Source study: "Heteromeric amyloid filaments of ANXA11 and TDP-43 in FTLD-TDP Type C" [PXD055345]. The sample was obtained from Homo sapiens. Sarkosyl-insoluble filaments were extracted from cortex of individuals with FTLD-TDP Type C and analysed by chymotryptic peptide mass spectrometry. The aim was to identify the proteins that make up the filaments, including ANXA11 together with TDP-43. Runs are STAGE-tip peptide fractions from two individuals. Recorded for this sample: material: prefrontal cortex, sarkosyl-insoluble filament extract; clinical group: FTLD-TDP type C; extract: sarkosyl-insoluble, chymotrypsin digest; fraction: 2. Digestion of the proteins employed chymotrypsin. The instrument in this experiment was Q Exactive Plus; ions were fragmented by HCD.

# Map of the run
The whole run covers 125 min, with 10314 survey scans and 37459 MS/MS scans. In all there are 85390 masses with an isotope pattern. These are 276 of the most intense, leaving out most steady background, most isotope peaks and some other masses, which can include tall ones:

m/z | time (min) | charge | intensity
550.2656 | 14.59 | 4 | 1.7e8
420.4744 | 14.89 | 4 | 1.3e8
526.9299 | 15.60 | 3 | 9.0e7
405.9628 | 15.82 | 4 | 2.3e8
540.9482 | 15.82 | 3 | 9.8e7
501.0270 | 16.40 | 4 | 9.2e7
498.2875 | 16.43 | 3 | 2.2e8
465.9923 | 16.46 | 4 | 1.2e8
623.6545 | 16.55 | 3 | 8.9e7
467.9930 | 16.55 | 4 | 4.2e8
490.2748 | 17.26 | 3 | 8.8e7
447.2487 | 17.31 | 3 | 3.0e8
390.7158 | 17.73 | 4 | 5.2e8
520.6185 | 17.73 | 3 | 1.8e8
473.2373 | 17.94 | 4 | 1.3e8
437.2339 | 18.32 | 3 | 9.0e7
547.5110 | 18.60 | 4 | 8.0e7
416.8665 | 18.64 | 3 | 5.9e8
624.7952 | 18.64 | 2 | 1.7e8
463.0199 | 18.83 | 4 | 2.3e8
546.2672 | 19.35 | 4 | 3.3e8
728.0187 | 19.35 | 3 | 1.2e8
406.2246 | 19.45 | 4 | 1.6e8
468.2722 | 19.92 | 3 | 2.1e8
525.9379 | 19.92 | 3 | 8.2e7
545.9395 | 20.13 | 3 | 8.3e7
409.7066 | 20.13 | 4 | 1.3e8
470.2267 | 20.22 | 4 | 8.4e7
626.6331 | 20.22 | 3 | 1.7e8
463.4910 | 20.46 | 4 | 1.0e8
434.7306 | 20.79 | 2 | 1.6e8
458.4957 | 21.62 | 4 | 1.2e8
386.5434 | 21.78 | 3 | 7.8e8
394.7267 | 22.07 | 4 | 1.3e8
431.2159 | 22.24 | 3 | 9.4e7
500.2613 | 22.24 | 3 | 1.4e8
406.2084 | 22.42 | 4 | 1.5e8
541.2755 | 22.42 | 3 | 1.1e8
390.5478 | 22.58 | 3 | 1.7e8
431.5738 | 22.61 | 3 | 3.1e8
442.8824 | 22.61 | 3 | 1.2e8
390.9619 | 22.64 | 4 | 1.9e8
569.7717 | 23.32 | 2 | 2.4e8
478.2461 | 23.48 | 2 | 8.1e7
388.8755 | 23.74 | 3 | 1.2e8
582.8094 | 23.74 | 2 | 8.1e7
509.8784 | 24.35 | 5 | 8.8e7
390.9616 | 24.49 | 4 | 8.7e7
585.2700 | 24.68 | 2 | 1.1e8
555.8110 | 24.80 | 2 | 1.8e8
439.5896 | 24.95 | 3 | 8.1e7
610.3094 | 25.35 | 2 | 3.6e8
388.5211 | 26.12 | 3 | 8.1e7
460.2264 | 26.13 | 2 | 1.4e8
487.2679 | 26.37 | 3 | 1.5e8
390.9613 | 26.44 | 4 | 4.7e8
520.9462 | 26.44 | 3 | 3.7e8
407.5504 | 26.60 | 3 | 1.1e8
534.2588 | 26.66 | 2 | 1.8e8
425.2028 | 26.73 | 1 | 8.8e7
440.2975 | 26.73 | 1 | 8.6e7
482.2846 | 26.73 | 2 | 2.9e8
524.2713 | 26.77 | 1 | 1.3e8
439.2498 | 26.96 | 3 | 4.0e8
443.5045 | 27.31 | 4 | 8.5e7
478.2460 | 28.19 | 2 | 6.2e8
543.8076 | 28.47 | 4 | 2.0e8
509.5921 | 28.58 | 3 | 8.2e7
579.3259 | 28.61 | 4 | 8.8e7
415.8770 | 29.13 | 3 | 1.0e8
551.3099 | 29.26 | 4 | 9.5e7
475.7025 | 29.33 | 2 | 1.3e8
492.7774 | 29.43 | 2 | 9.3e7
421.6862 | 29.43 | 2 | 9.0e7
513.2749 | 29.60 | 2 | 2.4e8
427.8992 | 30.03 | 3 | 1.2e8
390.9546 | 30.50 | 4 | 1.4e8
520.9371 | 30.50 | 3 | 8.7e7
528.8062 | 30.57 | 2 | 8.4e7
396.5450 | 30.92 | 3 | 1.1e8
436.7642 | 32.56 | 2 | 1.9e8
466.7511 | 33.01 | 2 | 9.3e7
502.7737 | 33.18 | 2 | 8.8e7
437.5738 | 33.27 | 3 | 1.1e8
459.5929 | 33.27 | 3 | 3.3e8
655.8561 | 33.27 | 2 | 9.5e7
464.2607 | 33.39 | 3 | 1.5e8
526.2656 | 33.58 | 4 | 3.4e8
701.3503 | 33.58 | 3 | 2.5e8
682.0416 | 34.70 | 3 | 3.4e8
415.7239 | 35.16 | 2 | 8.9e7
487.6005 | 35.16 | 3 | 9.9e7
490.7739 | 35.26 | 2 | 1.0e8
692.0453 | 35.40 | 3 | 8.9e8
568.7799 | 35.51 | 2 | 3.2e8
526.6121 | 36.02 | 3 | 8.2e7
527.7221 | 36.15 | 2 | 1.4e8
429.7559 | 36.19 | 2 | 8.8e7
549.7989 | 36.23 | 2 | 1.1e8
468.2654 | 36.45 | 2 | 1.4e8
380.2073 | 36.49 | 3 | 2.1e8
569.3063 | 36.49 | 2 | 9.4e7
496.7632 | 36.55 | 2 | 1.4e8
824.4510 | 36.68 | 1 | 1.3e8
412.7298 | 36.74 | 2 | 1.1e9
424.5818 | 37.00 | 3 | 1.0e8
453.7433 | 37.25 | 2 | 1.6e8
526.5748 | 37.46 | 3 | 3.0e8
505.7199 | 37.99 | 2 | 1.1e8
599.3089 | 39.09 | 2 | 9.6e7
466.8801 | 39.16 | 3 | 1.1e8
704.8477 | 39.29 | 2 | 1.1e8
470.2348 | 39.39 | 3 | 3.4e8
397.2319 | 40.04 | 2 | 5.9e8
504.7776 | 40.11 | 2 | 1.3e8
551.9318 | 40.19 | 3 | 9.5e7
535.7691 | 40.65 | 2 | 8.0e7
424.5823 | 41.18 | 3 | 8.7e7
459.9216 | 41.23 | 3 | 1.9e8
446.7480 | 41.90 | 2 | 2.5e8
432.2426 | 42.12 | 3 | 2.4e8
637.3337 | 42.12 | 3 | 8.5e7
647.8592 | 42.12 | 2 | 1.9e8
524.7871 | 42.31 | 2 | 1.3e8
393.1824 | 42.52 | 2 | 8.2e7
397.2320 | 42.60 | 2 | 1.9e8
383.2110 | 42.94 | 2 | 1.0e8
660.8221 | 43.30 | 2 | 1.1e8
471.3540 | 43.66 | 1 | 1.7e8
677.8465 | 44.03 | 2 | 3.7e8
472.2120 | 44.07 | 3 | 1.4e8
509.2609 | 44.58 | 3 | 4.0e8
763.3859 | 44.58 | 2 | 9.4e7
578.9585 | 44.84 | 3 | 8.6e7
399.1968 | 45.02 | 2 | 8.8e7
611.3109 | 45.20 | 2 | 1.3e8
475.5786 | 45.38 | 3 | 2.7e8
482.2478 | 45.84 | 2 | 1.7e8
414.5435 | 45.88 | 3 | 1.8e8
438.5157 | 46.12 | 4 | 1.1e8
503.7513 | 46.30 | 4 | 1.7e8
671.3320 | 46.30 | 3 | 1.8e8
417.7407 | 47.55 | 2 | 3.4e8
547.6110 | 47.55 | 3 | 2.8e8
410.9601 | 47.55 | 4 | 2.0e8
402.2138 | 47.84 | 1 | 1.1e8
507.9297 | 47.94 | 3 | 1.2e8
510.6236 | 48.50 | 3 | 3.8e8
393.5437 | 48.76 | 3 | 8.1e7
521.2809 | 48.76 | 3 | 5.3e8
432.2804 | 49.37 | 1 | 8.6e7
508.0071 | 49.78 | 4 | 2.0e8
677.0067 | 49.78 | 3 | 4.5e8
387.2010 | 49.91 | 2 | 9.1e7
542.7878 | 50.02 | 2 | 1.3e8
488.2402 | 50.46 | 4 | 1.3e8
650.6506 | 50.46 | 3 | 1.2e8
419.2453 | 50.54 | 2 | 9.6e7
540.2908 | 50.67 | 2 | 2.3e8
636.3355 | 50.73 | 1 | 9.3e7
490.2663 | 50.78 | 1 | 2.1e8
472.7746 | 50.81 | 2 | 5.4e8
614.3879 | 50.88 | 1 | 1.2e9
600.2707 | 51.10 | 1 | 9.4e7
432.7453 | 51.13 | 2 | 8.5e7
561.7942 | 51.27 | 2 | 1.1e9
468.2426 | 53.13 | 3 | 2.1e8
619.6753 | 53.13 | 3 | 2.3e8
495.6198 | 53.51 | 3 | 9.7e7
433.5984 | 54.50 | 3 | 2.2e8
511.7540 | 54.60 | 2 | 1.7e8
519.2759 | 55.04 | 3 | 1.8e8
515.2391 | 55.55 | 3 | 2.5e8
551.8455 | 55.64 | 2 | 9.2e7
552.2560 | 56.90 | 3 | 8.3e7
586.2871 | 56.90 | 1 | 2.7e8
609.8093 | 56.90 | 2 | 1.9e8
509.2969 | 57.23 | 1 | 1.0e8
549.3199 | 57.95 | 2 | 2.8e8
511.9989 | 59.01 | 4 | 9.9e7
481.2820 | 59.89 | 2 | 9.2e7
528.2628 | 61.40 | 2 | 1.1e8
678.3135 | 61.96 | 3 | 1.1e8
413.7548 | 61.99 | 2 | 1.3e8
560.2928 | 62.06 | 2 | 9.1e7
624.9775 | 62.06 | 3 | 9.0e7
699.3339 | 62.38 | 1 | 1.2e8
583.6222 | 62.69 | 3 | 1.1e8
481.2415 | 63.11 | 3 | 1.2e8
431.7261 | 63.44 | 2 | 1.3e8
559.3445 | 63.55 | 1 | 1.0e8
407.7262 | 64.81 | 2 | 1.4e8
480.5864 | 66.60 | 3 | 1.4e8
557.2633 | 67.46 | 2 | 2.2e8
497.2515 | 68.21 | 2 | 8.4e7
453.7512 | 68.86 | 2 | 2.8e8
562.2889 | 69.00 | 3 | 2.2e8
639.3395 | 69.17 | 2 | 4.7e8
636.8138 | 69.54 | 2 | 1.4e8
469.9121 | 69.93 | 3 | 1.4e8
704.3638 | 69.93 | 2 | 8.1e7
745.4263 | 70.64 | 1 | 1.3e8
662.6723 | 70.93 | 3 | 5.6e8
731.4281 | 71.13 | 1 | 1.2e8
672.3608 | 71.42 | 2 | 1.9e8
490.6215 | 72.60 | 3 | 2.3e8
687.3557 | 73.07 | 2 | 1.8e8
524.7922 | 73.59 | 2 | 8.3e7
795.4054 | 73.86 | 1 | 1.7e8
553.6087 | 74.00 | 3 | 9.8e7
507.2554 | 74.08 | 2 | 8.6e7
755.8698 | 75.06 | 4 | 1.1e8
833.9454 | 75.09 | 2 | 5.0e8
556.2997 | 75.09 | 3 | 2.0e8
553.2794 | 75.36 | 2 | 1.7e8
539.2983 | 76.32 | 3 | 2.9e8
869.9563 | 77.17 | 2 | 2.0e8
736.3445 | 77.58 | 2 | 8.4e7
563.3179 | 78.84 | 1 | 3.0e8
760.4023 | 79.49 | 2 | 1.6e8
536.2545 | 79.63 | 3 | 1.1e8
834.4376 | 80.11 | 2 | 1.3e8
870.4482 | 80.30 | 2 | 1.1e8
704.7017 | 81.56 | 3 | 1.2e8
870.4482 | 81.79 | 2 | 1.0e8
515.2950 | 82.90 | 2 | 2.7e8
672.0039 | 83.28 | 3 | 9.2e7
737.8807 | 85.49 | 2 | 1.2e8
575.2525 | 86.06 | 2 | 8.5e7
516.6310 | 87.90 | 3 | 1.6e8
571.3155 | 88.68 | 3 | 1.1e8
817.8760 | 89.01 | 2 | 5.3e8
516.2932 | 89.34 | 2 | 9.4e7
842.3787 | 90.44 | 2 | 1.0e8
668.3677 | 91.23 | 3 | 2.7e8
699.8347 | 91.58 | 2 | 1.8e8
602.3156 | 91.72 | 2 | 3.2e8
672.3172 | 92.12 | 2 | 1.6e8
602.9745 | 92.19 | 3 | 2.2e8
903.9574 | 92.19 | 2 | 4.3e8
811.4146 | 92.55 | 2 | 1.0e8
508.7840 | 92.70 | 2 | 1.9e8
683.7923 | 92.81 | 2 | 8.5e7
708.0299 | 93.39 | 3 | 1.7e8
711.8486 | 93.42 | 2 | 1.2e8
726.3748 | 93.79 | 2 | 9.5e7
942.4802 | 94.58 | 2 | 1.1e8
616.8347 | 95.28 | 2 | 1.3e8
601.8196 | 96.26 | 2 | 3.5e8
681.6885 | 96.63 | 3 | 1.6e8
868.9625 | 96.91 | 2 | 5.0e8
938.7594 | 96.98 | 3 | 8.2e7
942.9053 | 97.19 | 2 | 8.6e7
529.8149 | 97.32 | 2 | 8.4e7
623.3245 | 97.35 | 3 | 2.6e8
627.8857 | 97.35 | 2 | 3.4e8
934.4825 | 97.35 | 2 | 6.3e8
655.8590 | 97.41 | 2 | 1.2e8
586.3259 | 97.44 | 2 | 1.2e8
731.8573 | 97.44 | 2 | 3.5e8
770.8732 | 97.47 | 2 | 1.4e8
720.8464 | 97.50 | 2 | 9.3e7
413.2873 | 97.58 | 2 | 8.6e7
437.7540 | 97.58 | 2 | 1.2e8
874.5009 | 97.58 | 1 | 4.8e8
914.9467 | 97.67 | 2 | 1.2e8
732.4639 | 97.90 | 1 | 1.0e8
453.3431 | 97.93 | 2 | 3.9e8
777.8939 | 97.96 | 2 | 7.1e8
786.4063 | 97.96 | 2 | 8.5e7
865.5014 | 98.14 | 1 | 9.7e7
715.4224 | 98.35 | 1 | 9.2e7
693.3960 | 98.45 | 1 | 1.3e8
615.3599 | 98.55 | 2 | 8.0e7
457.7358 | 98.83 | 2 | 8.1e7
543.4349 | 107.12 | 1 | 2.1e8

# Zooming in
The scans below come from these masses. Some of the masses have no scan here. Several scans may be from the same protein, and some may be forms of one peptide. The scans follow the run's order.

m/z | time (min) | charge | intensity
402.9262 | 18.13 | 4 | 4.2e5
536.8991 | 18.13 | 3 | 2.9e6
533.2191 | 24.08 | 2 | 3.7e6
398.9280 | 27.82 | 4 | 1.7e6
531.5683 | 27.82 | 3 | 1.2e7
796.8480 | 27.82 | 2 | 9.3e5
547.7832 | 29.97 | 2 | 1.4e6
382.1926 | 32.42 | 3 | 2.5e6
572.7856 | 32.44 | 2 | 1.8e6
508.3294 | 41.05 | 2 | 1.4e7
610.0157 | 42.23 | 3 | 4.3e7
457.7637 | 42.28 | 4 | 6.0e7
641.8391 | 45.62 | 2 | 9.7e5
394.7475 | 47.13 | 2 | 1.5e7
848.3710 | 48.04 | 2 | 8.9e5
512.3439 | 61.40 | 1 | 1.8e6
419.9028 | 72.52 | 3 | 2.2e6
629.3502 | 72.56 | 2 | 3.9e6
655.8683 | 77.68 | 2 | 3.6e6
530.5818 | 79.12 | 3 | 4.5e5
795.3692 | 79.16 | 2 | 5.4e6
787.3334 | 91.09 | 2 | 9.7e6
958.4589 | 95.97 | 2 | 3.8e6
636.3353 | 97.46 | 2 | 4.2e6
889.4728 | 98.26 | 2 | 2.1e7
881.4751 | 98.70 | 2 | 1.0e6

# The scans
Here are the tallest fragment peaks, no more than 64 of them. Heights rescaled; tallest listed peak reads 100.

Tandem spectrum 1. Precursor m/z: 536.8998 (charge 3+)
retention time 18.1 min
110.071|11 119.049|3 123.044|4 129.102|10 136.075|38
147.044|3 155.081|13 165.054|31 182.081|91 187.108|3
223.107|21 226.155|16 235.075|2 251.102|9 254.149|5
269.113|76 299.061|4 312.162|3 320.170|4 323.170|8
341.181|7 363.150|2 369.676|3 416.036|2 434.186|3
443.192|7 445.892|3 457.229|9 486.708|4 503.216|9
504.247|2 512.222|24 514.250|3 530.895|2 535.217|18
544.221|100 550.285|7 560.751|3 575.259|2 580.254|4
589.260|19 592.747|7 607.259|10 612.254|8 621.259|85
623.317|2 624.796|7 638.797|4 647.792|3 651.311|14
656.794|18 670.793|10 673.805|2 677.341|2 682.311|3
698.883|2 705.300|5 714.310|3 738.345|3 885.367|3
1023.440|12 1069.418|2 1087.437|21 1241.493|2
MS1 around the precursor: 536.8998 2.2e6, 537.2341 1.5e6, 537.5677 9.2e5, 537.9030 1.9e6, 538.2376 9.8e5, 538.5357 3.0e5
Peak assignments:
110.07  imm. H
136.08  imm. Y
155.08  internal PG
182.08  y1
187.11  internal VS
235.08  internal SM[+15.9949]
251.10  y2-H2O
254.15  internal PGV
269.11  y2
320.17  b2
341.18  internal PGVS
369.68  b6^2+
434.19  b7-H2O^2+
443.19  b7^2+
457.23  b3
486.71  b8^2+
504.25  y5-H2O
514.25  b4
530.90  precursor-H2O^3+
535.22  b9-H2O^2+
544.22  b9^2+
592.75  b10^2+
612.25  b11-H2O^2+
621.26  b11^2+
623.32  a5
651.31  b5
670.79  b12^2+
705.30  b13-H2O^2+
714.31  b13^2+
738.35  b6
885.37  b7
1023.44  b9-CH4SO
1069.42  b9-H2O
1087.44  b9
Best match: RYHGHSM[+15.9949]SDPGVSY (prob. 99%)
Source protein: Pyruvate dehydrogenase E1 component subunit alpha, somatic form, mitochondrial (PDHA1, P08559) (or a close relative)

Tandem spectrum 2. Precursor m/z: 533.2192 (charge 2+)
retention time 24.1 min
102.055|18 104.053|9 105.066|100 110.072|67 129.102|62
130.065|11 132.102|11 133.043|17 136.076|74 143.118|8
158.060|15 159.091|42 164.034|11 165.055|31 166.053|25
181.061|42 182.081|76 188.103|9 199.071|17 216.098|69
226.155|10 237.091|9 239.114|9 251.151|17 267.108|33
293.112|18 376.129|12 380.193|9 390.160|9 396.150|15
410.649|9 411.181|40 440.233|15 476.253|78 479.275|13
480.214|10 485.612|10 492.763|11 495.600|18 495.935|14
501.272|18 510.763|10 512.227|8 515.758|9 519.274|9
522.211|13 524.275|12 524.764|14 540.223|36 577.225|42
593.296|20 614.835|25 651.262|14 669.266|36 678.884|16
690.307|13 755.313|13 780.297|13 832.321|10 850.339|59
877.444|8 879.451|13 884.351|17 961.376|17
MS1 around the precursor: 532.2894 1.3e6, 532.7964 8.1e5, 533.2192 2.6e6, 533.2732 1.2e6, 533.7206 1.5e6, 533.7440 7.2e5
Peak assignments:
102.06  imm. E
110.07  imm. H
133.04  imm. C(cam)
136.08  imm. Y
182.08  y1
188.10  a2
199.07  b2-NH3
216.10  b2
293.11  y2-H2O
376.13  b3
380.19  internal LHE
396.15  internal HEE
411.18  internal C[+57.0215]LH
540.22  internal C[+57.0215]LHE
577.23  y4
690.31  y5
755.31  b6
832.32  y6-H2O
850.34  y6
884.35  b7
961.38  y7-NH3
Best match: SQC[+57.0215]LHEEY (prob. 99%)
Source protein: Very-long-chain 3-oxoacyl-CoA reductase (HSD17B12, Q53GQ0)

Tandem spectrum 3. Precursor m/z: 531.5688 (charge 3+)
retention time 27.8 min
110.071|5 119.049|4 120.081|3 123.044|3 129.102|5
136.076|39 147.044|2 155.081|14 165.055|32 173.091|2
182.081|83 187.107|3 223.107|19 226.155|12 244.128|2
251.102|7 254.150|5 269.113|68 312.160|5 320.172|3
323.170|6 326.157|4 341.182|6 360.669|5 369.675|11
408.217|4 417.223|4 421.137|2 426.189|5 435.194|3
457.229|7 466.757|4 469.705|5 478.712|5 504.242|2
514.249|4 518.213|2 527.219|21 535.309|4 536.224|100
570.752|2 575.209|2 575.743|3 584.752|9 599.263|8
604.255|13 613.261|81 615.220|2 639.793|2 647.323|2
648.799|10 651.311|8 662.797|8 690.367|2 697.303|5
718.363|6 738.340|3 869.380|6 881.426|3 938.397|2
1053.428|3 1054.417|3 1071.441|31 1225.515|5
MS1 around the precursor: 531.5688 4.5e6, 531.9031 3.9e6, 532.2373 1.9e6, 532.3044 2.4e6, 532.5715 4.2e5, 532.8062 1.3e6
Against scan 1, this peptide measures about 15.99 Da lighter. Recurring here: that scan's b2, b3, b4, b5, b6, b6^2+, y1 and y2. Moved by the same mass, divided by the ion's charge: that scan's b7 to 869.38, b7^2+ to 435.19, b8^2+ to 478.71, b9 to 1071.44, b9^2+ to 536.22.
Peak assignments:
110.07  imm. H
136.08  imm. Y
155.08  internal PG
182.08  y1
187.11  internal VS
244.13  internal GVS
251.10  y2-H2O
254.15  internal PGV
269.11  y2
320.17  b2
326.16  b5^2+
341.18  internal PGVS
360.67  b6-H2O^2+
369.68  b6^2+
421.14  internal SMSD
426.19  b7-H2O^2+
435.19  b7^2+
457.23  b3
469.71  b8-H2O^2+
478.71  b8^2+
504.24  y5-H2O
514.25  b4
527.22  b9-H2O^2+
536.22  b9^2+
575.74  b10-H2O^2+
584.75  b10^2+
604.26  b11-H2O^2+
613.26  b11^2+
651.31  b5
662.80  b12^2+
697.30  b13-H2O^2+
738.34  b6
869.38  b7
938.40  b8-H2O
1053.43  b9-H2O
1054.42  b9-NH3
1071.44  b9
1225.52  b11
Best match: RYHGHSMSDPGVSY (prob. 99%)
Source protein: Pyruvate dehydrogenase E1 component subunit alpha, somatic form, mitochondrial (PDHA1, P08559) (or a close relative)

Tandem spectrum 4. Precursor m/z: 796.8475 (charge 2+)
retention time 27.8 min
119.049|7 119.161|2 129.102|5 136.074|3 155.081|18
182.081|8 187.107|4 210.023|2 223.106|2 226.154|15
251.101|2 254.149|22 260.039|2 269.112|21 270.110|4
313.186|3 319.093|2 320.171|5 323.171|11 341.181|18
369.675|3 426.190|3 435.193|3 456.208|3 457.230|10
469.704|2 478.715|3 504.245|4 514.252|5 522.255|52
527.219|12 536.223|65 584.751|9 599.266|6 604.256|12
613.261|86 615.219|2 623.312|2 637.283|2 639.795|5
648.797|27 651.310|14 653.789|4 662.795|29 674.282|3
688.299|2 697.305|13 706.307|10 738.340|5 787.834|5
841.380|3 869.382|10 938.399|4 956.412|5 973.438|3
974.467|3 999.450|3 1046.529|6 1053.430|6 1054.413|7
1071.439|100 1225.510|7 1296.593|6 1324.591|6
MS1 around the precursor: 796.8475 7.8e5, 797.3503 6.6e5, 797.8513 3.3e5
Same neutral mass as scan 3, in a different charge state and at about the same time. Shared peaks include scan 3's b9, b9^2+, b10^2+, b11, b11^2+, b12^2+, y1 and y2.
Peak assignments:
136.07  imm. Y
155.08  internal PG
182.08  y1
187.11  internal VS
251.10  y2-H2O
254.15  internal PGV
269.11  y2
270.11  internal DPG
320.17  b2
341.18  internal PGVS
426.19  b7-H2O^2+
435.19  b7^2+
457.23  b3
469.70  b8-H2O^2+
478.72  b8^2+
504.25  y5-H2O
514.25  b4
522.26  y5
527.22  b9-H2O^2+
536.22  b9^2+
584.75  b10^2+
604.26  b11-H2O^2+
613.26  b11^2+
623.31  a5
637.28  y6
651.31  b5
653.79  b12-H2O^2+
662.80  b12^2+
697.31  b13-H2O^2+
706.31  b13^2+
738.34  b6
787.83  precursor-H2O^2+
869.38  b7
938.40  b8-H2O
956.41  b8
1053.43  b9-H2O
1054.41  b9-NH3
1071.44  b9
1225.51  b11
1296.59  a12
1324.59  b12
Best match: RYHGHSMSDPGVSY (prob. 99%)
Source protein: Pyruvate dehydrogenase E1 component subunit alpha, somatic form, mitochondrial (PDHA1, P08559) (or a close relative)

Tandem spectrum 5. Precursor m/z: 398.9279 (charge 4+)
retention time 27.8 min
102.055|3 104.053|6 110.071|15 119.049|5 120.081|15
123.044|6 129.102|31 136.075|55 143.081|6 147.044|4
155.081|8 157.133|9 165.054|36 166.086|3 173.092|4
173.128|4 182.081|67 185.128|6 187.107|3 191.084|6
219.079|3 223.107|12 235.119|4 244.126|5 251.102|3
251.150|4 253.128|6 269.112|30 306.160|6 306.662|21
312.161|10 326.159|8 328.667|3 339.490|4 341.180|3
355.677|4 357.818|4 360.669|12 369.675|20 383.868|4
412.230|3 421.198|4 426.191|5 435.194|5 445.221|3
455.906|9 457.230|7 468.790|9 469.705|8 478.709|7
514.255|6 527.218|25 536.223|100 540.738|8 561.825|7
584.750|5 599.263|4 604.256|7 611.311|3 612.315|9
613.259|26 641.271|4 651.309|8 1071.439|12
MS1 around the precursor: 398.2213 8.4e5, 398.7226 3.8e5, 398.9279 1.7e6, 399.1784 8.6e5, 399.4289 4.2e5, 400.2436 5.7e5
The same neutral mass as scan 4, in a different charge state and at about the same time. The peaks in common include scan 4's b7^2+, b8^2+, b9, b9^2+, b10^2+, b11^2+, y1 and y2.
Peak assignments:
104.05  imm. M
110.07  imm. H
136.08  imm. Y
155.08  internal PG
182.08  y1
187.11  internal VS
191.08  internal SM-CO
219.08  internal SM
244.13  internal GVS
251.10  y2-H2O
269.11  y2
326.16  b5^2+
341.18  internal PGVS
357.82  b9^3+
360.67  b6-H2O^2+
369.68  b6^2+
426.19  b7-H2O^2+
435.19  b7^2+
457.23  b3
469.71  b8-H2O^2+
478.71  b8^2+
514.26  b4
527.22  b9-H2O^2+
536.22  b9^2+
584.75  b10^2+
604.26  b11-H2O^2+
613.26  b11^2+
651.31  b5
1071.44  b9
Best match: RYHGHSMSDPGVSY (prob. 99%)
Source protein: Pyruvate dehydrogenase E1 component subunit alpha, somatic form, mitochondrial (PDHA1, P08559) (or a close relative)

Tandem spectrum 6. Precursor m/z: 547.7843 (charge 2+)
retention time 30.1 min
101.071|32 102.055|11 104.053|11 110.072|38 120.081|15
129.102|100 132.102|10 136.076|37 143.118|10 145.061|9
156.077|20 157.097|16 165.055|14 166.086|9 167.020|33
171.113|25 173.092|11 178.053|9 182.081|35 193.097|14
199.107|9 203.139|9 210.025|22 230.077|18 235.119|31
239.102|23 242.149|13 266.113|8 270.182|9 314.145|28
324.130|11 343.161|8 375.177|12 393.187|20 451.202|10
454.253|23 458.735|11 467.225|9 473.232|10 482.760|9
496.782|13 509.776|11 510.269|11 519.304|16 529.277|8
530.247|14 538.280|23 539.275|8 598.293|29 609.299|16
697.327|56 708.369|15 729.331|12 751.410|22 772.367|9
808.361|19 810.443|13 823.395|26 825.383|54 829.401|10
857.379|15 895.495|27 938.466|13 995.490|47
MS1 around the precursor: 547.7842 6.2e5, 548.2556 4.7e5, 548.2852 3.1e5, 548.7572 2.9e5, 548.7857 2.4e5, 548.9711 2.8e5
Peak assignments:
101.07  imm. Q
129.10  a2
136.08  imm. Y
157.10  b2
182.08  y1
239.10  y2
270.18  b3
539.28  precursor-NH3^2+
697.33  y6
808.36  y7-NH3
825.38  y7
938.47  y8
995.49  y9
Best match: VGLQSRTNGY (prob. 99%)
Source protein: Very-long-chain 3-oxoacyl-CoA reductase (HSD17B12, Q53GQ0)

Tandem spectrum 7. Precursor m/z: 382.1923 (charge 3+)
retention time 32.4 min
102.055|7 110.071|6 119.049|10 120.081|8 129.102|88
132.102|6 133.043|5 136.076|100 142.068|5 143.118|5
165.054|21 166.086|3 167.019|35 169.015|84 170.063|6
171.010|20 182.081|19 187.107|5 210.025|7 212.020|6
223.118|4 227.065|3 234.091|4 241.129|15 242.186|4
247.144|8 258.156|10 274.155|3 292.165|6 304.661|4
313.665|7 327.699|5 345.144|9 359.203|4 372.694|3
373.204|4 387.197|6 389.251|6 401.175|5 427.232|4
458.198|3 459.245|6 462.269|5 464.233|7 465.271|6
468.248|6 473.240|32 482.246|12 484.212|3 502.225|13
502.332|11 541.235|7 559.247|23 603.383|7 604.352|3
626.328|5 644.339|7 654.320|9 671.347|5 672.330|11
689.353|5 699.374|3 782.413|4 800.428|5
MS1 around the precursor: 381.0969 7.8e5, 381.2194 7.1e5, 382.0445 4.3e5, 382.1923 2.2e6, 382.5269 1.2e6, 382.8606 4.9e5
Peak assignments:
102.06  imm. E
136.08  imm. Y
182.08  y1
241.13  b2-NH3
258.16  b2
313.67  y5-NH3^2+
345.14  y2
359.20  a3
387.20  b3
401.18  internal RED
458.20  internal REDG
462.27  internal GLKY
473.24  y3
482.25  b8^2+
484.21  b4-H2O
502.23  b4
541.24  b5-H2O
559.25  b5
644.34  a6
654.32  b6-H2O
672.33  b6
782.41  b7-H2O
800.43  b7
Best match: TREDGLKYY (prob. 99%)
Source protein: Pyruvate dehydrogenase E1 component subunit alpha, somatic form, mitochondrial (PDHA1, P08559)

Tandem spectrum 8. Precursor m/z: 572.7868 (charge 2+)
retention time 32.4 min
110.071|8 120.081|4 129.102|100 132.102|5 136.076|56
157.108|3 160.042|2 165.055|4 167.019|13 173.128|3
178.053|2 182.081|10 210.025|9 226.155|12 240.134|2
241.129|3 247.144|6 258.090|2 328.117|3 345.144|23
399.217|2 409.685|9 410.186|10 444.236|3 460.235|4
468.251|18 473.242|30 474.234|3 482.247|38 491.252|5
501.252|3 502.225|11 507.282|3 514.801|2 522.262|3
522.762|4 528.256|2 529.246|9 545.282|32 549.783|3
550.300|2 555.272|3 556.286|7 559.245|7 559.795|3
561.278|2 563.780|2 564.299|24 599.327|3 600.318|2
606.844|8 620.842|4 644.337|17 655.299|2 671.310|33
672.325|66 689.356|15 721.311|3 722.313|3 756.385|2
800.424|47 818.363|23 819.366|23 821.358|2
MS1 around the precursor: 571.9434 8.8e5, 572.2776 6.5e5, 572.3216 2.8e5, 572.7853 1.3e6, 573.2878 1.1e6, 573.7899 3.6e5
The same neutral mass as scan 7, at another charge and at about the same time. Shared peaks include that scan's b4, b5, b6, b7, b8^2+, y1, y2 and y3.
Peak assignments:
136.08  imm. Y
182.08  y1
241.13  b2-NH3
345.14  y2
473.24  y3
482.25  b8^2+
502.23  b4
522.26  y8^2+
559.25  b5
563.78  precursor-H2O^2+
644.34  a6
655.30  b6-NH3
672.33  b6
800.42  b7
Best match: TREDGLKYY (prob. 99%)
Source protein: Pyruvate dehydrogenase E1 component subunit alpha, somatic form, mitochondrial (PDHA1, P08559)

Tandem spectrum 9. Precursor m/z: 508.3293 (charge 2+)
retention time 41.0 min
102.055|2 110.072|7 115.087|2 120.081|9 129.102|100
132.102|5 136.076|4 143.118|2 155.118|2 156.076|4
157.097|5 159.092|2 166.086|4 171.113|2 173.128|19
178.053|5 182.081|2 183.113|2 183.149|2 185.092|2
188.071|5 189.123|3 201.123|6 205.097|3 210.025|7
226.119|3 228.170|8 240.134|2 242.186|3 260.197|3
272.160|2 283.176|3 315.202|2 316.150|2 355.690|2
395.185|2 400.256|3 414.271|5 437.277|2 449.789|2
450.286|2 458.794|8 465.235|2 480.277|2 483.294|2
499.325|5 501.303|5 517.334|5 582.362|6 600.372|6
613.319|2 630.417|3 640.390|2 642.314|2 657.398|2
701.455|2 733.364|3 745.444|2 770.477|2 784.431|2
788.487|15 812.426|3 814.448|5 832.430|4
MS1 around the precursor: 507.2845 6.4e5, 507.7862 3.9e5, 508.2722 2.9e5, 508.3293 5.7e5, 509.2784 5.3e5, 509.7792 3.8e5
Peak assignments:
132.10  y1
171.11  y2-H2O
189.12  y2
228.17  b2
315.20  b3
414.27  b8^2+
449.79  y9-H2O^2+
450.29  y9-NH3^2+
458.79  y9^2+
499.33  b5
517.33  y5
630.42  y6
701.46  y7
770.48  y8-H2O
788.49  y8
Best match: VKSAIKTVGL (prob. 98%)
Source protein: Very-long-chain 3-oxoacyl-CoA reductase (HSD17B12, Q53GQ0)

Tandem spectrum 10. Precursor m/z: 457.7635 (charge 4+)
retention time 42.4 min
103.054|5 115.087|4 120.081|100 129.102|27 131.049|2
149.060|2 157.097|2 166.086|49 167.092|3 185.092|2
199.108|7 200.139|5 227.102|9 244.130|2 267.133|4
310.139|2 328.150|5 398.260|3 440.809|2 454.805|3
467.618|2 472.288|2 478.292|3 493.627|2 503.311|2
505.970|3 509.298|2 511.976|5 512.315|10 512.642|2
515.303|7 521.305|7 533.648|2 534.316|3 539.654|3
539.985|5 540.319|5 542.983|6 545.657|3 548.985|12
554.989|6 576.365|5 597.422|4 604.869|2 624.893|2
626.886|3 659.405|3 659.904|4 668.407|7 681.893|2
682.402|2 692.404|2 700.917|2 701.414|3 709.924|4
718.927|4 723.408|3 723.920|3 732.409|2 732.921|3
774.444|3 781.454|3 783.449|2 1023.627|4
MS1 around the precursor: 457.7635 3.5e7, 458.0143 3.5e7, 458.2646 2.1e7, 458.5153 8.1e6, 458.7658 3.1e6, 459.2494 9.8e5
Peak assignments:
120.08  imm. F
157.10  internal PS-CO
166.09  y1
185.09  internal PS
199.11  internal PT
200.14  b2
227.10  internal PE
244.13  internal DK
267.13  y2
310.14  internal PET-H2O
328.15  internal PET
398.26  b7^2+
454.81  b8^2+
478.29  b13^3+
503.31  b9-H2O^2+
512.32  b9^2+
521.31  b14^3+
554.99  b15^3+
576.37  b10^2+
597.42  b5
624.89  b11^2+
659.41  b12-H2O^2+
659.90  b12-H2O^2+ M+1
668.41  b12^2+
781.45  b14^2+
1023.63  b9
Best match: AKIRKPTLDKPSPETF (prob. 99%)
Source protein: Very-long-chain 3-oxoacyl-CoA reductase (HSD17B12, Q53GQ0)

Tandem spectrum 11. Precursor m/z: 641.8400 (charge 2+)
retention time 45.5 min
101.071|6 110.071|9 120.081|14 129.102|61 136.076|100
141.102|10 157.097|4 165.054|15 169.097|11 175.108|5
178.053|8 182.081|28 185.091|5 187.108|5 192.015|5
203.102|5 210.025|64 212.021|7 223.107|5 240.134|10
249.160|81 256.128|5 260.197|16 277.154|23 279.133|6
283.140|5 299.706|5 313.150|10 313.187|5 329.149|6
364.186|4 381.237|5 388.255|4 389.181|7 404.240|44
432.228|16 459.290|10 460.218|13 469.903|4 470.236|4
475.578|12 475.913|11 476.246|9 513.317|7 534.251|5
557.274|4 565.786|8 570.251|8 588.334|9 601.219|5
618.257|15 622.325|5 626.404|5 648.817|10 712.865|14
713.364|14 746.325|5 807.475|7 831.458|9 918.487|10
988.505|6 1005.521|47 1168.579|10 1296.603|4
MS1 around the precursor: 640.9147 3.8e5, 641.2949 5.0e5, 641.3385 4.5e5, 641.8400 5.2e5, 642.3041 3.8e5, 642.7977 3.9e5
Peak assignments:
101.07  imm. Q
136.08  imm. Y
249.16  a2
260.20  y2
277.15  b2
364.19  b3
388.26  y3
459.29  y4
588.33  y5
831.46  y8
918.49  y9
1005.52  y10
1168.58  y11
Best match: IYSSGSVEAQKL via the M+1 peak (prob. 99%)
Source protein: Enolase-phosphatase E1 (ENOPH1, Q9UHY7)

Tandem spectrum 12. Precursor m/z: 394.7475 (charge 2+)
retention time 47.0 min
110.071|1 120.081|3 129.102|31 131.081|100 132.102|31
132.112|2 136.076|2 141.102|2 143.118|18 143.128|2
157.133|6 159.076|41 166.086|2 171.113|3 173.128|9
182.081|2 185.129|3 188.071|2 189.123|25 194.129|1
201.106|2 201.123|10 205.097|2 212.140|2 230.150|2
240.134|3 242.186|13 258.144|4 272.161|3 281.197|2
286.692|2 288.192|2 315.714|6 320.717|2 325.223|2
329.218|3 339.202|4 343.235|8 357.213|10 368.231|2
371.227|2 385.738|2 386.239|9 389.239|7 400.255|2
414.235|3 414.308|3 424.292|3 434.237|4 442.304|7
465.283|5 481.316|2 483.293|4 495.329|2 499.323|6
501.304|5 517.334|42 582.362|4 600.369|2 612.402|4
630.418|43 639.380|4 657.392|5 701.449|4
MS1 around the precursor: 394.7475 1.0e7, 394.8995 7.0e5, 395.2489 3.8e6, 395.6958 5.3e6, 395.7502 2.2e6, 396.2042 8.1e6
Against scan 9, the neutral mass is about 227.16 Da lighter. Recurring here: scan 9's y1, y2, y5, y6 and y7. Moved by the same mass: that scan's b5 to 272.16 (b3 here).
Peak assignments:
131.08  a2
132.10  y1
157.13  internal AI-CO
159.08  b2
171.11  y2-H2O
173.13  internal TV-CO
185.13  internal AI
189.12  y2
201.12  internal TV
212.14  internal KT-H2O
230.15  internal KT
240.13  internal TVG-H2O
242.19  internal IK
258.14  internal TVG
272.16  b3
288.19  y3
315.71  y6^2+
325.22  internal IKT-H2O
329.22  internal KTV
343.24  internal IKT
371.23  y4-H2O
385.74  precursor-H2O^2+
386.24  internal KTVG
389.24  y4
400.26  b4
442.30  internal IKTV
483.29  b5-H2O
499.32  y5-H2O
501.30  b5
517.33  y5
582.36  b6-H2O
600.37  b6
612.40  y6-H2O
630.42  y6
639.38  b7-H2O
657.39  b7
701.45  y7
Best match: SAIKTVGL (prob. 99%)
Source protein: Very-long-chain 3-oxoacyl-CoA reductase (HSD17B12, Q53GQ0)

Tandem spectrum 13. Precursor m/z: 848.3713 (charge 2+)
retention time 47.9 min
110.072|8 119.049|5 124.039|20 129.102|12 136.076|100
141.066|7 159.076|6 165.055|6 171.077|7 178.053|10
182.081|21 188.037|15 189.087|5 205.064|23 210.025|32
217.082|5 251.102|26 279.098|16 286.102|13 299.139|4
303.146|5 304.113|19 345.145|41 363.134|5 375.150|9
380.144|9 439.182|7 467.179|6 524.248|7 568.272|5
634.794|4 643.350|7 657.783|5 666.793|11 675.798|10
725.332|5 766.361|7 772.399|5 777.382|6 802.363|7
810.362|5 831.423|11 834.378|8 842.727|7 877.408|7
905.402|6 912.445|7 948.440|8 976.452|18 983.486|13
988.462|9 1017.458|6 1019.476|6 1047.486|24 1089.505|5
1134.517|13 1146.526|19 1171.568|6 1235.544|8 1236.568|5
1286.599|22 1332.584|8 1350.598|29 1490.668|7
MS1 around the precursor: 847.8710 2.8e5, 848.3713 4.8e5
Peak assignments:
136.08  imm. Y
141.07  b2-CH4SO
159.08  internal GT
171.08  internal TS-H2O
182.08  y1
189.09  internal TS
205.06  b2
217.08  internal TD
251.10  internal DY-CO
279.10  internal DY
286.10  internal STD-H2O
304.11  internal STD
345.15  y2
363.13  b4
375.15  internal ASTD
380.14  internal TDY
467.18  internal STDY
524.25  b11^2+
666.79  b14-H2O^2+
675.80  b14^2+
810.36  y15-H2O^2+
834.38  b8
905.40  b9
976.45  b10
983.49  b11-CH4SO
1017.46  y9
1047.49  b11
1134.52  b12
1146.53  y10
1171.57  b13-CH4SO
1235.54  b13
1286.60  b14-CH4SO
1332.58  y12
1350.60  b14
1490.67  y14
Best match: GM[+15.9949]GTSVERAAASTDYY via the M+1 peak (prob. 99%)
Source protein: Pyruvate dehydrogenase E1 component subunit alpha, somatic form, mitochondrial (PDHA1, P08559)

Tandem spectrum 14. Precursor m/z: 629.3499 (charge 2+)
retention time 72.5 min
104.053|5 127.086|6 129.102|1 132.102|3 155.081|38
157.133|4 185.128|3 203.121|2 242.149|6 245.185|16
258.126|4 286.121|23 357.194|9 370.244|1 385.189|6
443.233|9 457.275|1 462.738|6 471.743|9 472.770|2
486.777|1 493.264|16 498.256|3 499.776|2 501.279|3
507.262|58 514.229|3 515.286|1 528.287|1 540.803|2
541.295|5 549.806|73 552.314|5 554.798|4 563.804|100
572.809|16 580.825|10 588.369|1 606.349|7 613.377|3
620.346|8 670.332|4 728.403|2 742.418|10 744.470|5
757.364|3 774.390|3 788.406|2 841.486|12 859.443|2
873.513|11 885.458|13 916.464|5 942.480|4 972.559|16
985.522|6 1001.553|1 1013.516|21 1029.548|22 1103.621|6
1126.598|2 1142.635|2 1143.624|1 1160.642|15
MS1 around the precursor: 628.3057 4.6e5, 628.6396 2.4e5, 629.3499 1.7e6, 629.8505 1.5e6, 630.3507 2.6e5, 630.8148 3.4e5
Peak assignments:
104.05  imm. M
127.09  a2
132.10  y1
155.08  b2
157.13  internal AI-CO
185.13  internal AI
242.15  internal GAI
245.19  y2
258.13  a3
286.12  b3
357.19  a4
370.24  internal KGAI
385.19  b4
443.23  b8^2+
462.74  b9-H2O^2+
471.74  b9^2+
498.26  b10-H2O^2+
501.28  internal ERSK
507.26  b10^2+
514.23  b5
552.31  y10^2+
554.80  b11-H2O^2+
563.80  b11^2+
580.83  y11^2+
588.37  y6
620.35  precursor-H2O^2+
670.33  b6
744.47  y7
757.36  b7
873.51  y8
885.46  b8
942.48  b9
985.52  a10
1013.52  b10
1103.62  y10
1126.60  b11
1142.64  y11-H2O
1143.62  y11-NH3
1160.64  y11
Best match: PGMVERSKGAIL (prob. 99%)
Source protein: Very-long-chain 3-oxoacyl-CoA reductase (HSD17B12, Q53GQ0)

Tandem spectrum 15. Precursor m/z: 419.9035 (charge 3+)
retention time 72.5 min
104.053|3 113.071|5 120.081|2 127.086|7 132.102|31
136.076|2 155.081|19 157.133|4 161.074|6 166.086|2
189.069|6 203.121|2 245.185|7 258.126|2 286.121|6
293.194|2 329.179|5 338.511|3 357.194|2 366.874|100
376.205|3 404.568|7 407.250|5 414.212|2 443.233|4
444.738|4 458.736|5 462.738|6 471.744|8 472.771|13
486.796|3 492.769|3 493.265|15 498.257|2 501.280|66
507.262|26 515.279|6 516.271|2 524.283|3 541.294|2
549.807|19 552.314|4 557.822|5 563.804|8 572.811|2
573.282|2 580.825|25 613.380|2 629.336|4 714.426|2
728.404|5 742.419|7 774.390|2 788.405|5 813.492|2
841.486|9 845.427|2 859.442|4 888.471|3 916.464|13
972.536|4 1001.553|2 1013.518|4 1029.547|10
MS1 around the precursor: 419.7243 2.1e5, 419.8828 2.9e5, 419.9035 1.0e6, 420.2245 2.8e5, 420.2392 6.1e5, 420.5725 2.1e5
Same neutral mass as scan 14, in a different charge state and at about the same time. Shared peaks include that scan's b9^2+, b10, b10^2+, b11^2+, y1, y2, y10^2+ and y11^2+.
Peak assignments:
104.05  imm. M
127.09  a2
132.10  y1
155.08  b2
245.19  y2
258.13  a3
286.12  b3
443.23  b8^2+
462.74  b9-H2O^2+
471.74  b9^2+
486.80  y9^2+
498.26  b10-H2O^2+
501.28  internal ERSK
507.26  b10^2+
552.31  y10^2+
563.80  b11^2+
580.83  y11^2+
1013.52  b10
Best match: PGMVERSKGAIL (prob. 99%)
Source protein: Very-long-chain 3-oxoacyl-CoA reductase (HSD17B12, Q53GQ0)

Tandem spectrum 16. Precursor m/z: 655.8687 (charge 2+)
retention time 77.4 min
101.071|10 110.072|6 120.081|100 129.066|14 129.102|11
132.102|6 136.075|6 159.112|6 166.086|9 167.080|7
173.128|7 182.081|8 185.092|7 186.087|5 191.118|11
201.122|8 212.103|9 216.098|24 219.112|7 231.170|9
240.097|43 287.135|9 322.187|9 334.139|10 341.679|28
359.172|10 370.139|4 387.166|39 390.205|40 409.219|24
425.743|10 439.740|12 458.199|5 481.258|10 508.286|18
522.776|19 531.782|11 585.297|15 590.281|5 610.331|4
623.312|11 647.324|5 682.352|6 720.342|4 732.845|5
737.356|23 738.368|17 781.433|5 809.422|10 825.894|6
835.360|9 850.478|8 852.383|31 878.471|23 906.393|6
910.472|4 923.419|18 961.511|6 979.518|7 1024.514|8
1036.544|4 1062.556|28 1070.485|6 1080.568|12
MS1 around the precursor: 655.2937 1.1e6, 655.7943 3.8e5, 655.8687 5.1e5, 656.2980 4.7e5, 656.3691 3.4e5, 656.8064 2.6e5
Peak assignments:
132.10  y1
231.17  y2
341.68  b6^2+
390.21  b7^2+
439.74  b8^2+
481.26  b9-H2O^2+
531.78  b10-H2O^2+
585.30  b5
682.35  b6
850.48  a8
878.47  b8
961.51  b9-H2O
979.52  b9
1062.56  b10-H2O
1080.57  b10
Best match: RLEEGPPVTTVL (prob. 99%)
Source protein: Pyruvate dehydrogenase E1 component subunit alpha, somatic form, mitochondrial (PDHA1, P08559)

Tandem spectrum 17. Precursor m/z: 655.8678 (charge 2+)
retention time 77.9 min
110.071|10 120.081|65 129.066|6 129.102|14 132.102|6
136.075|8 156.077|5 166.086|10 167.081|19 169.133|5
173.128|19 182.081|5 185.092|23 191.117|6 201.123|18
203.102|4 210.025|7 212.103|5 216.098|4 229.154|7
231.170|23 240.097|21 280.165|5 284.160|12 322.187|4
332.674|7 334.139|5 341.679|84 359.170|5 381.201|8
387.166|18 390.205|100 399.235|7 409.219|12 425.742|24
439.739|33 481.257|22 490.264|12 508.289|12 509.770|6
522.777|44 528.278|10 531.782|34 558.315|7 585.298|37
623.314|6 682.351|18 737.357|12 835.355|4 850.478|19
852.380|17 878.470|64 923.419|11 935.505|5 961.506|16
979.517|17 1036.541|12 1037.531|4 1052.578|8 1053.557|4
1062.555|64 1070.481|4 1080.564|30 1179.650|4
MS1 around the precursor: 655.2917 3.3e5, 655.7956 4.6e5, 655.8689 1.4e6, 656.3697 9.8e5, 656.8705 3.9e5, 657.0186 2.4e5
Same precursor as scan 16. The peaks in common include that scan's b6^2+, b7^2+, b8, b8^2+, b9, b10, y1 and y2.
Peak assignments:
132.10  y1
173.13  internal VT-CO
185.09  internal TT-H2O
201.12  internal VT
203.10  internal TT
231.17  y2
332.67  b6-H2O^2+
341.68  b6^2+
381.20  b7-H2O^2+
390.21  b7^2+
399.24  b3
439.74  b8^2+
481.26  b9-H2O^2+
490.26  b9^2+
528.28  b4
531.78  b10-H2O^2+
585.30  b5
682.35  b6
850.48  a8
878.47  b8
961.51  b9-H2O
979.52  b9
1052.58  a10
1062.56  b10-H2O
1080.56  b10
Best match: RLEEGPPVTTVL (prob. 99%)
Source protein: Pyruvate dehydrogenase E1 component subunit alpha, somatic form, mitochondrial (PDHA1, P08559)

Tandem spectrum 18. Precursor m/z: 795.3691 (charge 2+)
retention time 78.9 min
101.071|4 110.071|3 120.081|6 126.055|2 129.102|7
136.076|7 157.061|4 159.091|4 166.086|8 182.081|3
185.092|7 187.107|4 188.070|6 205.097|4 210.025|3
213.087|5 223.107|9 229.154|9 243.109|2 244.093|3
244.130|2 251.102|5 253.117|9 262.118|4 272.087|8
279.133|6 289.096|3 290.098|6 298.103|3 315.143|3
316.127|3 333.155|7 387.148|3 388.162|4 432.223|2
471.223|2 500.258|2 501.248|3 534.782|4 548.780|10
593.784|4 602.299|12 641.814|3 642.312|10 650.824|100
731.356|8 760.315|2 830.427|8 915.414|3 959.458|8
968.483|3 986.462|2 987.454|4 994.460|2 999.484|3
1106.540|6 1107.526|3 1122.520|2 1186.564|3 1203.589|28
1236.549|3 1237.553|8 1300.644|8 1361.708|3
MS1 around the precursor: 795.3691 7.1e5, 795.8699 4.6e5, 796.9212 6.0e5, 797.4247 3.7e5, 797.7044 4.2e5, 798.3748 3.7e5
Peak assignments:
101.07  imm. Q
120.08  imm. F
157.06  b2-H2O
159.09  imm. W
185.09  internal DP-CO
205.10  y1
213.09  internal DP
243.11  internal NQ
272.09  b3-H2O
290.10  b3
315.14  y2-H2O
316.13  y2-NH3
333.16  y2
387.15  b4
471.22  internal PPFE
593.78  y10-NH3^2+
602.30  y10^2+
641.81  y11-H2O^2+
642.31  y11-NH3^2+
650.82  y11^2+
731.36  y6
760.32  b7
830.43  y7
1106.54  y9
1186.56  y10-NH3
1203.59  y10
1300.64  y11
Best match: SSDPPFEVRGANQW (prob. 99%)
Source protein: Pyruvate dehydrogenase E1 component subunit alpha, somatic form, mitochondrial (PDHA1, P08559)

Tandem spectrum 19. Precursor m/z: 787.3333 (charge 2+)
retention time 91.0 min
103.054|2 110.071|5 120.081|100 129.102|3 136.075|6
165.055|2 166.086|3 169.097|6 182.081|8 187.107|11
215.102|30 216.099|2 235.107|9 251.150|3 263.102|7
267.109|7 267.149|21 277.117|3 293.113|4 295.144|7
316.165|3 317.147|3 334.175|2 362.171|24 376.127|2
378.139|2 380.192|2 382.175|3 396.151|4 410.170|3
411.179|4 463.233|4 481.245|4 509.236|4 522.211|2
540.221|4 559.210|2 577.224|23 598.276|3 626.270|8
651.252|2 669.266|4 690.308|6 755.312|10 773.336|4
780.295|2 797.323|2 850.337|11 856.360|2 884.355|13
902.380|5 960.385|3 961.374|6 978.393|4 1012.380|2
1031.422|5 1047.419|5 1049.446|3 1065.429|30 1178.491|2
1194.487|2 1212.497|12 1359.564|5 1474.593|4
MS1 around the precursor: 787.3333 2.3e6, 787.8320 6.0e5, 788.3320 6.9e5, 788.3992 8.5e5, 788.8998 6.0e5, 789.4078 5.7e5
Relative to scan 2, this peptide measures about 508.23 Da heavier. Shared peaks include that scan's y1, y4, y5 and y6. Moved by the same mass: that scan's b3 to 884.36 (b7 here).
Peak assignments:
110.07  imm. H
120.08  imm. F
136.08  imm. Y
182.08  y1
187.11  a2
215.10  b2
216.10  internal SQ
235.11  internal FS
251.15  internal LH
263.10  internal DF
267.11  internal HE
267.15  internal FF-CO
293.11  y2-H2O
295.14  internal FF
334.18  a3
362.17  b3
376.13  internal SQC[+57.0215]
378.14  internal HEE-H2O
380.19  internal LHE
382.18  internal FFS
396.15  internal HEE
410.17  internal DFF
411.18  internal C[+57.0215]LH
481.25  a4
509.24  b4
540.22  internal C[+57.0215]LHE
559.21  y4-H2O
577.22  y4
690.31  y5
850.34  y6
856.36  a7
884.36  b7
960.39  y7-H2O
961.37  y7-NH3
978.39  y7
1047.42  y8-H2O
1065.43  y8
1194.49  y9-H2O
1212.50  y9
1359.56  y10
1474.59  y11
Best match: VDFFSQC[+57.0215]LHEEY (prob. 99%)
Source protein: Very-long-chain 3-oxoacyl-CoA reductase (HSD17B12, Q53GQ0)

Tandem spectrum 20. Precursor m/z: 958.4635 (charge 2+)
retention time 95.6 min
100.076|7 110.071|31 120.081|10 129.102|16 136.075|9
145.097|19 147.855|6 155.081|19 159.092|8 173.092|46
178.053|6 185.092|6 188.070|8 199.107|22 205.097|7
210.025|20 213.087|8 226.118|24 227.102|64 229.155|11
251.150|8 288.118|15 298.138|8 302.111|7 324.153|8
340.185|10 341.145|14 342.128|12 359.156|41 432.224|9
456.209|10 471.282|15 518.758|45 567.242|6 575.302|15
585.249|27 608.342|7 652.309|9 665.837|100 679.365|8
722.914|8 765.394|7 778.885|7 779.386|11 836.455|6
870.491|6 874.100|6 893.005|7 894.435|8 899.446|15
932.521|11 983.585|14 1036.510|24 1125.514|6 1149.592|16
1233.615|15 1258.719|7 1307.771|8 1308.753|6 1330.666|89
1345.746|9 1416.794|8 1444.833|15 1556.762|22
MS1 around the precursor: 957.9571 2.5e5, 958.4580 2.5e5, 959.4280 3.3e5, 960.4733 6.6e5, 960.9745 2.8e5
Peak assignments:
110.07  imm. H
136.08  imm. Y
145.10  a2
155.08  b2-H2O
173.09  b2
185.09  internal DP-CO
199.11  internal PE-CO
213.09  internal DP
226.12  b3-H2O
227.10  internal PE
251.15  internal HI
288.12  internal TAD
324.15  internal PEP
340.19  internal PLE
341.15  b4-H2O
342.13  internal DPE
359.16  b4
432.22  y3
456.21  b5
567.24  b6-H2O
585.25  b6
652.31  y5
665.84  y11^2+
679.37  internal PPLEEL
765.39  y6
778.89  y13^2+
779.39  y13^2+ M+1
894.44  y7
1233.62  y10
1330.67  y11
1556.76  y13
Best match: ATADPEPPLEELGYHIY via the M+1 peak (prob. 99%)
Source protein: Pyruvate dehydrogenase E1 component subunit alpha, somatic form, mitochondrial (PDHA1, P08559)

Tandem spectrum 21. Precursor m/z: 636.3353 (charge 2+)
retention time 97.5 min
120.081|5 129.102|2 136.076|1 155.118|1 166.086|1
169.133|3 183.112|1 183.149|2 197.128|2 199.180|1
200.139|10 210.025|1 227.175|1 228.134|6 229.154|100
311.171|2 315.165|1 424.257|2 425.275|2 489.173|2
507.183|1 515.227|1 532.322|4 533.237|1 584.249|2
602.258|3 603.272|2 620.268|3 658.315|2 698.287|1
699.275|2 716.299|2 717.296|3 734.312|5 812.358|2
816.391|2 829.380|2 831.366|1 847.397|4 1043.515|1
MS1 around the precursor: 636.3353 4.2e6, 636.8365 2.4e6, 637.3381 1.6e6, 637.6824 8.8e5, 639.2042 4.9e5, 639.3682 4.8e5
Peak assignments:
169.13  internal PV-CO
197.13  internal PV
200.14  a2
228.13  b2
229.15  y2
315.17  b3
425.28  y4
603.27  b7
716.30  b8-H2O
734.31  b8
829.38  b9-H2O
847.40  b9
1043.52  b11
Best match: NISSGSGMLPVPL (prob. 99%)
Source protein: Very-long-chain 3-oxoacyl-CoA reductase (HSD17B12, Q53GQ0)

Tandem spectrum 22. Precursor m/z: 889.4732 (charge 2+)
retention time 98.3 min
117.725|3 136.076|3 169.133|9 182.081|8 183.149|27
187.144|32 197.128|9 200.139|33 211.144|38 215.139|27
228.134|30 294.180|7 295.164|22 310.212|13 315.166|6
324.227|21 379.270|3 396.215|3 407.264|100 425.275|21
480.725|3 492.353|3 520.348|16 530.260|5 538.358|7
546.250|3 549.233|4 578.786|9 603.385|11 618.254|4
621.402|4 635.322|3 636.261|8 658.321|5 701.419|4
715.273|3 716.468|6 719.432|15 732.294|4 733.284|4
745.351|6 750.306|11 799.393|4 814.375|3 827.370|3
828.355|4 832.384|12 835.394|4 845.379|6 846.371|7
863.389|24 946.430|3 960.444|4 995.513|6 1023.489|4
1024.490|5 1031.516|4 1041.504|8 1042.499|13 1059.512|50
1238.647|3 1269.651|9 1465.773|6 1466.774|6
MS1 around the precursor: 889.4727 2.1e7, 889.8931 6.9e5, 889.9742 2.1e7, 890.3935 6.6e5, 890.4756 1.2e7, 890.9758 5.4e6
Peak assignments:
136.08  imm. Y
182.08  y1
200.14  a2
228.13  b2
294.18  internal PVP
295.16  y2
310.21  internal LPV
315.17  b3
324.23  internal PLL
396.22  y3
407.26  internal LPVP
425.28  internal PLLT
520.35  internal PVPLL
538.36  internal PLLTI
546.25  b6
701.42  y6-H2O
719.43  y6
732.29  b8-H2O
733.28  b8-NH3
750.31  b8
799.39  b9-CH4SO
835.39  a9
845.38  b9-H2O
846.37  b9-NH3
863.39  b9
960.44  b10
995.51  b11-CH4SO
1031.52  a11
1041.50  b11-H2O
1059.51  b11
1269.65  b13
1465.77  b15-H2O
1466.77  b15-H2O M+1
Best match: NISSGSGM[+15.9949]LPVPLLTIY (prob. 99%)
Source protein: Very-long-chain 3-oxoacyl-CoA reductase (HSD17B12, Q53GQ0)

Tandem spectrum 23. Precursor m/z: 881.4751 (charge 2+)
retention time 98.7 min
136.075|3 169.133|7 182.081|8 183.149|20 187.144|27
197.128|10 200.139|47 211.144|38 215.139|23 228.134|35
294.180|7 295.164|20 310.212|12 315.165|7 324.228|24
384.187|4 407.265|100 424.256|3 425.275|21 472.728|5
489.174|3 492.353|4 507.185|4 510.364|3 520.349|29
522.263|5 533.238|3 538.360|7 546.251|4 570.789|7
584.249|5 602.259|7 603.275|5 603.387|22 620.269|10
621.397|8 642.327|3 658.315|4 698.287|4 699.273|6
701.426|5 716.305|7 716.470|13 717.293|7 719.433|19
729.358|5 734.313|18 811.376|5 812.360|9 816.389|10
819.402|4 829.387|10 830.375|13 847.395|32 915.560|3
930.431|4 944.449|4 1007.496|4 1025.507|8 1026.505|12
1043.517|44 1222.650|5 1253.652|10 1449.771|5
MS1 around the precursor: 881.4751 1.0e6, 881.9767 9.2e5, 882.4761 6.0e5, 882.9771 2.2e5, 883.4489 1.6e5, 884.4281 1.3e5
Compared with scan 22, the neutral mass is about 16.00 Da lighter. Shared peaks include scan 22's b2, b3, b6, y1, y2 and y6. Moved by the same mass: that scan's b8 to 734.31, b9 to 847.40, b10 to 944.45, b11 to 1043.52, b13 to 1253.65.
Peak assignments:
136.08  imm. Y
169.13  internal PV-CO
182.08  y1
183.15  internal LP-CO
187.14  internal LT-CO
197.13  internal PV
200.14  a2
211.14  internal LP
215.14  internal LT
228.13  b2
294.18  internal PVP
295.16  y2
310.21  internal LPV
315.17  b3
324.23  internal PLL
384.19  b4-H2O
407.27  internal LPVP
425.28  internal PLLT
520.35  internal PVPLL
538.36  internal PLLTI
546.25  b6
603.28  b7
621.40  internal PVPLLT
701.43  y6-H2O
716.31  b8-H2O
719.43  y6
734.31  b8
819.40  a9
829.39  b9-H2O
830.38  b9-NH3
847.40  b9
915.56  y8
944.45  b10
1025.51  b11-H2O
1043.52  b11
1253.65  b13
1449.77  b15-H2O
Best match: NISSGSGMLPVPLLTIY (prob. 99%)
Source protein: Very-long-chain 3-oxoacyl-CoA reductase (HSD17B12, Q53GQ0)

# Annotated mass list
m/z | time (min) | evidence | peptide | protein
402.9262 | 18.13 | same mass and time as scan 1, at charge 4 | RYHGHSM[+15.9949]SDPGVSY | PDHA1 (or a close relative)
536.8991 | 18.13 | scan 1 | RYHGHSM[+15.9949]SDPGVSY | PDHA1 (or a close relative)
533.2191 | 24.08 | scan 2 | SQC[+57.0215]LHEEY | HSD17B12
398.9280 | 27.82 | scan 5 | RYHGHSMSDPGVSY | PDHA1 (or a close relative)
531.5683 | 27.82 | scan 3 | RYHGHSMSDPGVSY | PDHA1 (or a close relative)
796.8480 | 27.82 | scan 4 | RYHGHSMSDPGVSY | PDHA1 (or a close relative)
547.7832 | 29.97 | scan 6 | VGLQSRTNGY | HSD17B12
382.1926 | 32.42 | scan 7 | TREDGLKYY | PDHA1
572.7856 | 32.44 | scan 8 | TREDGLKYY | PDHA1
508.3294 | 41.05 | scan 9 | VKSAIKTVGL | HSD17B12
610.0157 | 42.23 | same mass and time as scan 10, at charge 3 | AKIRKPTLDKPSPETF | HSD17B12
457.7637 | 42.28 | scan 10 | AKIRKPTLDKPSPETF | HSD17B12
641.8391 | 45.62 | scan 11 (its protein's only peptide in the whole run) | IYSSGSVEAQKL via the M+1 peak | ENOPH1 (rests on one peptide)
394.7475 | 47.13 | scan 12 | SAIKTVGL | HSD17B12
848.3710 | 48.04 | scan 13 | GM[+15.9949]GTSVERAAASTDYY via the M+1 peak | PDHA1
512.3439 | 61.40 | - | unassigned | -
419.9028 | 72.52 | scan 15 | PGMVERSKGAIL | HSD17B12
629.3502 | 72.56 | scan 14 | PGMVERSKGAIL | HSD17B12
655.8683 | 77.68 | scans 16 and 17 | RLEEGPPVTTVL | PDHA1
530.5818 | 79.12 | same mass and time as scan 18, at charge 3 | SSDPPFEVRGANQW | PDHA1
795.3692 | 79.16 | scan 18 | SSDPPFEVRGANQW | PDHA1
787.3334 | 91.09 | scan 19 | VDFFSQC[+57.0215]LHEEY | HSD17B12
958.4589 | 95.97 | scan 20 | ATADPEPPLEELGYHIY via the M+1 peak | PDHA1
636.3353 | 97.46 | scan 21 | NISSGSGMLPVPL | HSD17B12
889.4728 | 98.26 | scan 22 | NISSGSGM[+15.9949]LPVPLLTIY | HSD17B12
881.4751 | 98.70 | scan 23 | NISSGSGMLPVPLLTIY | HSD17B12

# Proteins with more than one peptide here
- Scans 1, 3, 4, 5, 7, 8, 13, 16, 17, 18 and 20: 6 peptides of Pyruvate dehydrogenase E1 component subunit alpha, somatic form, mitochondrial (PDHA1, P08559). These scans cover residues 45-65, 228-243, 288-301 and 353-383 of its 390 residues. 1 of the peptides could also come from a close relative.
- Scans 2, 6, 9, 10, 12, 14, 15, 19, 21, 22 and 23: 9 peptides of Very-long-chain 3-oxoacyl-CoA reductase (HSD17B12, Q53GQ0). These scans cover residues 174-202, 209-220 and 240-272 of its 312 residues.